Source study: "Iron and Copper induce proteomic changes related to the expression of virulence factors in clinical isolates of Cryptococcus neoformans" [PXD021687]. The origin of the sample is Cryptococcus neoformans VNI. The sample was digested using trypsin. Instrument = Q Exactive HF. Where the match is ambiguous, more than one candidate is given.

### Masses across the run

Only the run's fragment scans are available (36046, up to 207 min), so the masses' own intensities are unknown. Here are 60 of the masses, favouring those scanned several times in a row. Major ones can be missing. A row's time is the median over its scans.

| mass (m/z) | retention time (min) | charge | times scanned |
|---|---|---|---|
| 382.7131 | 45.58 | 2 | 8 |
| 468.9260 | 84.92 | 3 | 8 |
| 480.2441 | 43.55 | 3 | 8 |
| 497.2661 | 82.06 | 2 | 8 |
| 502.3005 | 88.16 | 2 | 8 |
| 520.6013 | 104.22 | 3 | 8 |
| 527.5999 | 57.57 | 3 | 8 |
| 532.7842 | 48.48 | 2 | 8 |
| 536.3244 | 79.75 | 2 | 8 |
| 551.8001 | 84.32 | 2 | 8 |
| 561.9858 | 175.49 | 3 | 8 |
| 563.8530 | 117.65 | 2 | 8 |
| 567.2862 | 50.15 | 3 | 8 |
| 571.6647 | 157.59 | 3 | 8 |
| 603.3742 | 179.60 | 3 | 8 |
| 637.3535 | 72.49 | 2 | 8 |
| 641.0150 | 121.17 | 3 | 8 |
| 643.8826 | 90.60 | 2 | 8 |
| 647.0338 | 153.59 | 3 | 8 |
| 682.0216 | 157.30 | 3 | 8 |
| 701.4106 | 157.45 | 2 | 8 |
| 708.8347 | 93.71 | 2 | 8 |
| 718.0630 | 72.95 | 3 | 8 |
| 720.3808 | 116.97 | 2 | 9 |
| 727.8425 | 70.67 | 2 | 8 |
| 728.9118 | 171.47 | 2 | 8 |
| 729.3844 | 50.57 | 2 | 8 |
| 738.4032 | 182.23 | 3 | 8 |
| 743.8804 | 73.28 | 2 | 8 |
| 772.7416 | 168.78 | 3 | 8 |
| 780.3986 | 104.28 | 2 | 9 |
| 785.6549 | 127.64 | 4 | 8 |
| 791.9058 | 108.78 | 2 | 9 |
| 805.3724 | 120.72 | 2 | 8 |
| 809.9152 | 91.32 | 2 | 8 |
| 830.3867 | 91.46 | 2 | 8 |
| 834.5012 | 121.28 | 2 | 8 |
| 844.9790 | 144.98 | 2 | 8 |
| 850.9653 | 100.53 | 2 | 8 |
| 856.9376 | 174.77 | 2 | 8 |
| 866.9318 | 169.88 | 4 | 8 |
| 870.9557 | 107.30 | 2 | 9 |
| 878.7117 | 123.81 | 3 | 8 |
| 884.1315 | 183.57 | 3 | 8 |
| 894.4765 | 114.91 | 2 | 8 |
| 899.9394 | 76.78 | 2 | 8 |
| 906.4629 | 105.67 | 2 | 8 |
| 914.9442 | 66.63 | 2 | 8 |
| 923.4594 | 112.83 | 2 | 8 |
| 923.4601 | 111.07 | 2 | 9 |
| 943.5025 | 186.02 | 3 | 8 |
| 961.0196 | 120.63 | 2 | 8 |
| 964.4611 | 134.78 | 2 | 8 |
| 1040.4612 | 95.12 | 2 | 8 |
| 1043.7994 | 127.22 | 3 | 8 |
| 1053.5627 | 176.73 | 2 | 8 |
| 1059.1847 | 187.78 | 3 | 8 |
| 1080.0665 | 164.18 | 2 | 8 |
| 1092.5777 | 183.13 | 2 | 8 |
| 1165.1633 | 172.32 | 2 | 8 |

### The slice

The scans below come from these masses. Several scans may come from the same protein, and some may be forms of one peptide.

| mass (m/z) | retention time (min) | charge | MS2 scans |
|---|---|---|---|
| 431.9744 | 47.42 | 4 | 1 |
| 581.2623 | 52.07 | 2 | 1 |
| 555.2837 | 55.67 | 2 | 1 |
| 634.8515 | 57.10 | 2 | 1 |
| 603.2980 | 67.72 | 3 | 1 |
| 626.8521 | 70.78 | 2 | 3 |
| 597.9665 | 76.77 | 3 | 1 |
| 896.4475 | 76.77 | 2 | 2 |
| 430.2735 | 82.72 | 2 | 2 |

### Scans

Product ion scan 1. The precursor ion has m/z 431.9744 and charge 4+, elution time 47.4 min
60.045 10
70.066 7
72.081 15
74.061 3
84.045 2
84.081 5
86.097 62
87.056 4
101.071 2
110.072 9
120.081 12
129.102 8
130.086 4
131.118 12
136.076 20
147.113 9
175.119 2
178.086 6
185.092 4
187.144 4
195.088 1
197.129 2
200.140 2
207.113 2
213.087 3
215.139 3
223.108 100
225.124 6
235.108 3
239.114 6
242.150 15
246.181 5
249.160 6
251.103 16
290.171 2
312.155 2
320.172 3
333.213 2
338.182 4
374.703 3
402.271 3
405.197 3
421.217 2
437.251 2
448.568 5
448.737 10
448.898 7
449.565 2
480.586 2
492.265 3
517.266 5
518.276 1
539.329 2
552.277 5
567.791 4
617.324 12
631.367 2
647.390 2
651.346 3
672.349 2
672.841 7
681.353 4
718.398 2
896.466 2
Top hit: SYLQVTHPMEHGVVK (confidence 99%)
Marked peaks: 147.113 = y1 | 74.061 = y1++ | 246.181 = y2 | 402.271 = y4 | 539.329 = y5 | 896.466 = y8 | 448.737 = y8++ | 517.266 = y9++ | 567.791 = y10++ | 617.324 = y11++ | 681.353 = y12++ | 492.265 = y13+++ | 251.103 = b2 | 129.102 = y1-H2O | 130.086 = y1-NH3 | 651.346 = y6-NH3 | 672.349 = y12-H2O++ | 672.841 = y12-NH3++ | 60.045 = a1 | 223.108 = a2 | 195.088 = int(HG) | 239.114 = int(TH) | 242.150 = int(LQ) | 320.172 = int(VTH-H2O) | 338.182 = int(VTH) | 70.066 = imm. P | 72.081 = imm. V | 84.045 = imm. E-H2O | 84.081 = imm. K-NH3 | 86.097 = imm. L/I | 101.071 = imm. Q | 110.072 = imm. H | 136.076 = imm. Y

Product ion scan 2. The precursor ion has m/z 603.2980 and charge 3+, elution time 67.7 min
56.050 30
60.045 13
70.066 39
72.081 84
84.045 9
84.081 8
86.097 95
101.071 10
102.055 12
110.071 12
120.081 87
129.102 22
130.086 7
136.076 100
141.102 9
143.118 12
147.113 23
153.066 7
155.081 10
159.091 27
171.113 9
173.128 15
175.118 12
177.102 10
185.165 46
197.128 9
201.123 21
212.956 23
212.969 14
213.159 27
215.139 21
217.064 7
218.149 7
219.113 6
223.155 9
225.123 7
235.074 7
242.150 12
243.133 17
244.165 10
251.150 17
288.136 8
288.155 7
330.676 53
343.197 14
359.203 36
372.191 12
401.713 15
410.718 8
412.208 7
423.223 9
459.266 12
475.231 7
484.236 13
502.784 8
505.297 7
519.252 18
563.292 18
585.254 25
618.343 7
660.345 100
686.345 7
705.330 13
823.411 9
Top hit: HIVLSGGSSM[+15.9949]YPGFPSR (confidence 90%)
Marked peaks: 175.118 = y1 | 359.203 = y3 | 563.292 = y5 | 660.345 = y6 | 330.676 = y6++ | 823.411 = y7 | 412.208 = y7++ | 251.150 = b2 | 410.718 = b9-H2O++ | 484.236 = b10-H2O++ | 223.155 = a2 | 155.081 = int(PG) | 173.128 = int(LS-CO) | 185.165 = int(IV-CO) | 201.123 = int(LS) | 213.159 = int(IV) | 217.064 = int(SM[+15.9949]-H2O) | 235.074 = int(SM[+15.9949]) | 60.045 = imm. S | 70.066 = imm. P | 72.081 = imm. V | 86.097 = imm. L/I | 110.071 = imm. H | 120.081 = imm. F | 136.076 = imm. Y

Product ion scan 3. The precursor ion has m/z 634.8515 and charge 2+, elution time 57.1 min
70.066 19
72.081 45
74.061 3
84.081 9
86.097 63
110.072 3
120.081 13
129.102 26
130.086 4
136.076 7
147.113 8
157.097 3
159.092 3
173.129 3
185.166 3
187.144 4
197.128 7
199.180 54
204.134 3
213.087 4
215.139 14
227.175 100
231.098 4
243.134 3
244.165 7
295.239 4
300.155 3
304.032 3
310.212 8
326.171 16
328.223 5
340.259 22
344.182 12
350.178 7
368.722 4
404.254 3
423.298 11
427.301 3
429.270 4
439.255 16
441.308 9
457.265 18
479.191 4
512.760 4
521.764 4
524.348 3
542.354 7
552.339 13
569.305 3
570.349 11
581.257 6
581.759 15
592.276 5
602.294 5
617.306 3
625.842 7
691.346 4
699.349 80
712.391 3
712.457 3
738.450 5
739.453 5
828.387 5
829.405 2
Top hit: ILLTEPPM[+15.9949]NPK (confidence 99%)
Marked peaks: 147.113 = y1 | 244.165 = y2 | 602.294 = y5 | 699.349 = y6 | 350.178 = y6++ | 828.387 = y7 | 521.764 = y9++ | 227.175 = b2 | 340.259 = b3 | 441.308 = b4 | 570.349 = b5 | 129.102 = y1-H2O | 130.086 = y1-NH3 | 512.760 = y9-H2O++ | 569.305 = y10-H2O++ | 423.298 = b4-H2O | 552.339 = b5-H2O | 199.180 = a2 | 542.354 = a5 | 625.842 = p-H2O++ | 187.144 = int(LT-CO) | 197.128 = int(LT-H2O) | 213.087 = int(TE-H2O) | 215.139 = int(LT) | 231.098 = int(TE) | 310.212 = int(LLT-H2O) | 326.171 = int(LTE-H2O) | 328.223 = int(LLT) | 344.182 = int(LTE) | 457.265 = int(LLTE) | 70.066 = imm. P | 74.061 = imm. T | 84.081 = imm. K-NH3 | 86.097 = imm. L/I

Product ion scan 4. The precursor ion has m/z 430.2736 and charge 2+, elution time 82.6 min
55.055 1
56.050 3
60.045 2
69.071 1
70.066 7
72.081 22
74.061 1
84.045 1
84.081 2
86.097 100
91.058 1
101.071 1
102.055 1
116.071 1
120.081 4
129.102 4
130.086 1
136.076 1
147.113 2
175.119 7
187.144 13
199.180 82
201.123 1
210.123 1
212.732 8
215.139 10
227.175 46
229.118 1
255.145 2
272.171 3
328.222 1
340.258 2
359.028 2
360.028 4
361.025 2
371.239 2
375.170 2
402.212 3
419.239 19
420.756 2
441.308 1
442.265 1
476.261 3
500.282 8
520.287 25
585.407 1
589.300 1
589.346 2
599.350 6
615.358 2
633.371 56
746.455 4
Top hit: LLITPFR (confidence 95%)
Marked peaks: 175.119 = y1 | 419.239 = y3 | 520.287 = y4 | 633.371 = y5 | 746.455 = y6 | 227.175 = b2 | 340.258 = b3 | 441.308 = b4 | 402.212 = y3-NH3 | 615.358 = y5-H2O | 199.180 = a2 | 187.144 = int(IT-CO) | 215.139 = int(IT) | 328.222 = int(LIT) | 70.066 = imm. P | 74.061 = imm. T | 86.097 = imm. L/I | 120.081 = imm. F

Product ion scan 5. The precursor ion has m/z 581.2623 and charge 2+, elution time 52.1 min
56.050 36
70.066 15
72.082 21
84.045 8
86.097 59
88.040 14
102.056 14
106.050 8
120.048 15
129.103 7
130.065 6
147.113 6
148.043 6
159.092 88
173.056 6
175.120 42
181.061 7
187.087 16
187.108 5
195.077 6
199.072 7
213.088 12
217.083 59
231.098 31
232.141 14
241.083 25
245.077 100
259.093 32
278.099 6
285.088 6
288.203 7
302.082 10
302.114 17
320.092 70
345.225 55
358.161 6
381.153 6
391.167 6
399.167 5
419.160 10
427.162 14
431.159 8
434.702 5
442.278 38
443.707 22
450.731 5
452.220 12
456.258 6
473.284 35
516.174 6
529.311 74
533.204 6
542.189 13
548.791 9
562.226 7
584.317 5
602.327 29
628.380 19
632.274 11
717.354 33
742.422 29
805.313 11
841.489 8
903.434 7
Top hit: EEWDEQGIR (confidence 99%)
Marked peaks: 175.120 = y1 | 288.203 = y2 | 345.225 = y3 | 473.284 = y4 | 602.327 = y5 | 717.354 = y6 | 903.434 = y7 | 452.220 = y7++ | 259.093 = b2 | 456.258 = y4-NH3 | 584.317 = y5-H2O | 443.707 = y7-NH3++ | 241.083 = b2-H2O | 427.162 = b3-H2O | 542.189 = b4-H2O | 102.056 = a1 | 231.098 = a2 | 217.083 = int(DE-CO) | 245.077 = int(DE) | 302.114 = int(WD) | 431.159 = int(EWD) | 84.045 = imm. E-H2O | 86.097 = imm. L/I | 88.040 = imm. D | 159.092 = imm. W

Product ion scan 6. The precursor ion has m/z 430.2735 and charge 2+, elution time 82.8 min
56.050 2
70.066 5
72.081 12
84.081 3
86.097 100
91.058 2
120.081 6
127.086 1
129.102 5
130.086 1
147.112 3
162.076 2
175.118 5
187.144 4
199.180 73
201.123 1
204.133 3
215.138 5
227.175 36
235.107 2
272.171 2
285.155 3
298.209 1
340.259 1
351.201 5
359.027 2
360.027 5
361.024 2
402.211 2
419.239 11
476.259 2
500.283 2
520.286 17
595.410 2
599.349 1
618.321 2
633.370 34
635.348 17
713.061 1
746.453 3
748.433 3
Same precursor as scan 4 and at about the same time. Recurring here: that scan's b2, b3, y1, y3, y4, y5 and y6.
Top hit: LLITPFR (confidence 98%)
Marked peaks: 175.118 = y1 | 419.239 = y3 | 520.286 = y4 | 633.370 = y5 | 746.453 = y6 | 227.175 = b2 | 340.259 = b3 | 402.211 = y3-NH3 | 199.180 = a2 | 187.144 = int(IT-CO) | 215.138 = int(IT) | 70.066 = imm. P | 86.097 = imm. L/I | 120.081 = imm. F

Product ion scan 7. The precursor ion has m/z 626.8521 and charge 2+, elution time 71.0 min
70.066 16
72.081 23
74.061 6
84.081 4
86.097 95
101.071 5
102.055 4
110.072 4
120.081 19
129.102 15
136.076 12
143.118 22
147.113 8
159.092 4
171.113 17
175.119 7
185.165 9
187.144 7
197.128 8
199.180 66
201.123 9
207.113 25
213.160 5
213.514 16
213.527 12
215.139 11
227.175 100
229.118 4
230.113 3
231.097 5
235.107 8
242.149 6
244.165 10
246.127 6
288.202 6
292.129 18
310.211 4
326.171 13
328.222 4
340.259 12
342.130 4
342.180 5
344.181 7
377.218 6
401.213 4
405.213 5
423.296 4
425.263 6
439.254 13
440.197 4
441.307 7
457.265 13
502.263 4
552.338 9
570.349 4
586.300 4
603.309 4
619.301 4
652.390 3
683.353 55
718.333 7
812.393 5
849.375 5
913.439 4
Compared with scan 3, the neutral mass is about 16.00 Da lighter. Shared peaks include scan 3's b2, b3, b4, b5, y1 and y2. Shifted by that mass, divided by the ion's charge: scan 3's y5 to 586.300, y6 to 683.353, y6++ to 342.180, y7 to 812.393.
Top hit: ILLTEPPMNPK (confidence 99%)
Marked peaks: 147.113 = y1 | 244.165 = y2 | 586.300 = y5 | 683.353 = y6 | 342.180 = y6++ | 812.393 = y7 | 913.439 = y8 | 227.175 = b2 | 340.259 = b3 | 441.307 = b4 | 570.349 = b5 | 129.102 = y1-H2O | 423.296 = b4-H2O | 552.338 = b5-H2O | 199.180 = a2 | 187.144 = int(LT-CO) | 197.128 = int(LT-H2O) | 215.139 = int(LT) | 231.097 = int(TE) | 310.211 = int(LLT-H2O) | 326.171 = int(LTE-H2O) | 328.222 = int(LLT) | 344.181 = int(LTE) | 440.197 = int(PPMN) | 457.265 = int(LLTE) | 70.066 = imm. P | 74.061 = imm. T | 84.081 = imm. K-NH3 | 86.097 = imm. L/I | 102.055 = imm. E

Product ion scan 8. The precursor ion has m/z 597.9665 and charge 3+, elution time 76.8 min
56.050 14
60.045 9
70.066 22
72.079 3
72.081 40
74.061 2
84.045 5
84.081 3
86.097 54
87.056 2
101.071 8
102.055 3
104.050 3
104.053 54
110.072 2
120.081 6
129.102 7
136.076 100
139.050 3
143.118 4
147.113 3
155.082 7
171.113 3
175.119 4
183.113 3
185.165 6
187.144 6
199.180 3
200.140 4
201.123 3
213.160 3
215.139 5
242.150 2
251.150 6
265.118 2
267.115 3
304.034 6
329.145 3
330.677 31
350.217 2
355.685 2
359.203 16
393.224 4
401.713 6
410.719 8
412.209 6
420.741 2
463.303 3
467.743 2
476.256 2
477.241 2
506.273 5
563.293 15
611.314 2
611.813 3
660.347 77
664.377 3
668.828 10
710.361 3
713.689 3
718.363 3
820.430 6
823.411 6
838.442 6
Compared with scan 2, this peptide measures about 15.99 Da lighter. Recurring here: that scan's b2, y1, y3, y5, y6, y6++, y7 and y7++.
Top hit: HIVLSGGSSMYPGFPSR (confidence 99%)
Marked peaks: 175.119 = y1 | 359.203 = y3 | 506.273 = y4 | 563.293 = y5 | 660.347 = y6 | 330.677 = y6++ | 823.411 = y7 | 412.209 = y7++ | 251.150 = b2 | 350.217 = b3 | 463.303 = b4 | 664.377 = b7 | 838.442 = b9 | 820.430 = b9-H2O | 410.719 = b9-H2O++ | 155.082 = int(PG) | 183.113 = int(LS-H2O) | 185.165 = int(IV-CO) | 201.123 = int(LS) | 213.160 = int(IV) | 60.045 = imm. S | 70.066 = imm. P | 72.081 = imm. V | 86.097 = imm. L/I | 104.053 = imm. M | 110.072 = imm. H | 120.081 = imm. F | 136.076 = imm. Y

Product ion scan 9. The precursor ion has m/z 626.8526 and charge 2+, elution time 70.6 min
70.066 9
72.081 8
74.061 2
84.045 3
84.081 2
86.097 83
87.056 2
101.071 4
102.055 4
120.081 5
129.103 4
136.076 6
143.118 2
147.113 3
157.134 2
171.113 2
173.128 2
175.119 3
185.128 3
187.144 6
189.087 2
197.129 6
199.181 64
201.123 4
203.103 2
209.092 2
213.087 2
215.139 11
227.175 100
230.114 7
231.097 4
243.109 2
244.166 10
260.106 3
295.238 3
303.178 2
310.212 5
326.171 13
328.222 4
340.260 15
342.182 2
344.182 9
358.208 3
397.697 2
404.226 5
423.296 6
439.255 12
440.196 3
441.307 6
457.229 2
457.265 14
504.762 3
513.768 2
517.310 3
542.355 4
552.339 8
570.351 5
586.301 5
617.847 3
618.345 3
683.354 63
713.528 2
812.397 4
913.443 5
Same precursor as scan 7 and at about the same time. Shared peaks include that scan's b5, y1, y2, y5, y6, y6++, y7 and y8.
Top hit: ILLTEPPMNPK (confidence 99%)
Marked peaks: 147.113 = y1 | 244.166 = y2 | 358.208 = y3 | 586.301 = y5 | 683.354 = y6 | 342.182 = y6++ | 812.397 = y7 | 913.443 = y8 | 457.229 = y8++ | 513.768 = y9++ | 227.175 = b2 | 340.260 = b3 | 441.307 = b4 | 570.351 = b5 | 129.103 = y1-H2O | 397.697 = y7-H2O++ | 504.762 = y9-H2O++ | 423.296 = b4-H2O | 552.339 = b5-H2O | 199.181 = a2 | 542.355 = a5 | 617.847 = p-H2O++ | 618.345 = p-NH3++ | 187.144 = int(LT-CO) | 197.129 = int(LT-H2O) | 203.103 = int(TE-CO) | 213.087 = int(TE-H2O) | 215.139 = int(LT) | 231.097 = int(TE) | 310.212 = int(LLT-H2O) | 326.171 = int(LTE-H2O) | 328.222 = int(LLT) | 344.182 = int(LTE) | 440.196 = int(PPMN) | 457.265 = int(LLTE) | 70.066 = imm. P | 74.061 = imm. T | 84.045 = imm. E-H2O | 84.081 = imm. K-NH3 | 86.097 = imm. L/I | 87.056 = imm. N | 102.055 = imm. E

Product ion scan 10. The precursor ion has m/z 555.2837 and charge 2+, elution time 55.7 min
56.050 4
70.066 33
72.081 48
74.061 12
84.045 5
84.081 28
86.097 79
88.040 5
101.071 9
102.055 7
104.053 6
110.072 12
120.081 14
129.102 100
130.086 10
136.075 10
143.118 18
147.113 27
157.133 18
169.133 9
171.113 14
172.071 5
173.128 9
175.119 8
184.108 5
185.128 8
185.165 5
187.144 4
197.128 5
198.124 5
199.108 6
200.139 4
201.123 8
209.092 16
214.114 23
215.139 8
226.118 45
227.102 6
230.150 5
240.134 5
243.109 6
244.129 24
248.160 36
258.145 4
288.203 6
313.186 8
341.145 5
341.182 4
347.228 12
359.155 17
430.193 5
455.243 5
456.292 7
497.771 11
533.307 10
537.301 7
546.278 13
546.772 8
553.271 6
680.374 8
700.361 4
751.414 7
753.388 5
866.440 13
Top hit: DKDAFWVTK (confidence 99%)
Marked peaks: 147.113 = y1 | 248.160 = y2 | 347.228 = y3 | 533.307 = y4 | 680.374 = y5 | 751.414 = y6 | 866.440 = y7 | 497.771 = y8++ | 244.129 = b2 | 359.155 = b3 | 430.193 = b4 | 129.102 = y1-H2O | 130.086 = y1-NH3 | 230.150 = y2-H2O | 226.118 = b2-H2O | 227.102 = b2-NH3 | 341.145 = b3-H2O | 88.040 = a1 | 546.278 = p-H2O++ | 546.772 = p-NH3++ | 72.081 = imm. V | 74.061 = imm. T | 84.081 = imm. K-NH3 | 120.081 = imm. F

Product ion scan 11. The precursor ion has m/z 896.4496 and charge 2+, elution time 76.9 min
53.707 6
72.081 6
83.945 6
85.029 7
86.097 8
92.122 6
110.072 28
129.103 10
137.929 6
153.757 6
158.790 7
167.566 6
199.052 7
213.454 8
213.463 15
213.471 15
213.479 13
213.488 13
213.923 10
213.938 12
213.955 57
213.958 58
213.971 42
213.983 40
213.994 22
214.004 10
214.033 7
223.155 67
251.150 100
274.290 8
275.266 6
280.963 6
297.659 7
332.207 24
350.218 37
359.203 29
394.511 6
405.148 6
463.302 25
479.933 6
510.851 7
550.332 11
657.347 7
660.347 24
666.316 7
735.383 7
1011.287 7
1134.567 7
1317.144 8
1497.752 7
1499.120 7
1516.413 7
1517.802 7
The same neutral mass as scan 8, in a different charge state and at about the same time. Shared peaks include that scan's b2, b3, b4, y3 and y6.
Top hit: HIVLSGGSSMYPGFPSR (confidence 90%)
Marked peaks: 359.203 = y3 | 660.347 = y6 | 251.150 = b2 | 350.218 = b3 | 463.302 = b4 | 550.332 = b5 | 332.207 = b3-H2O | 223.155 = a2 | 72.081 = imm. V | 86.097 = imm. L/I | 110.072 = imm. H

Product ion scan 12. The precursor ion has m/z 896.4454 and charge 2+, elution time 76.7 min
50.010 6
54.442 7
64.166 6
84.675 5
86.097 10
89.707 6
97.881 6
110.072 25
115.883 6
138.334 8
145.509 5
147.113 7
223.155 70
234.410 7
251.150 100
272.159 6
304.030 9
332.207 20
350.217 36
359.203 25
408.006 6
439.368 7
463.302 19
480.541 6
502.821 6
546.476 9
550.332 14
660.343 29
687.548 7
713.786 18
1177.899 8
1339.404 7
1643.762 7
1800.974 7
The same neutral mass as scan 8, at another charge and at about the same time. Shared peaks include scan 8's b2, b3, b4, y3 and y6.
Top hit: HIVLSGGSSMYPGFPSR (confidence 90%)
Marked peaks: 359.203 = y3 | 660.343 = y6 | 251.150 = b2 | 350.217 = b3 | 463.302 = b4 | 550.332 = b5 | 332.207 = b3-H2O | 223.155 = a2 | 86.097 = imm. L/I | 110.072 = imm. H

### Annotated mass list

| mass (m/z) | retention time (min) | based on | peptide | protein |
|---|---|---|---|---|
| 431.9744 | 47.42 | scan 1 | SYLQVTHPMEHGVVK | Actin binding protein (J9VRR4) |
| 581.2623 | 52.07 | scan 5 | EEWDEQGIR | Actin binding protein (J9VRR4) |
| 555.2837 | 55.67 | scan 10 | DKDAFWVTK | Actin binding protein (J9VRR4) |
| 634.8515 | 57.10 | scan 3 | ILLTEPPM[+15.9949]NPK | Actin binding protein (J9VRR4) |
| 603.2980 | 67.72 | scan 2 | HIVLSGGSSM[+15.9949]YPGFPSR | Actin binding protein (J9VRR4) |
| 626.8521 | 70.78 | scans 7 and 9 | ILLTEPPMNPK | Actin binding protein (J9VRR4) |
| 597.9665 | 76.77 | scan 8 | HIVLSGGSSMYPGFPSR | Actin binding protein (J9VRR4) |
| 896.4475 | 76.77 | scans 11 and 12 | HIVLSGGSSMYPGFPSR | Actin binding protein (J9VRR4) |
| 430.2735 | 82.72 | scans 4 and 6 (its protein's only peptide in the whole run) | LLITPFR | Elongator complex protein 1 (J9VWF3) (rests on one peptide) |

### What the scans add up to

- Scans 1, 2, 3, 5, 7, 8, 9, 10, 11 and 12: 5 peptides of Actin binding protein (CNAG_04196, J9VRR4). These scans cover residues 64-78, 104-114, 297-313 and 364-381 of its 390 residues.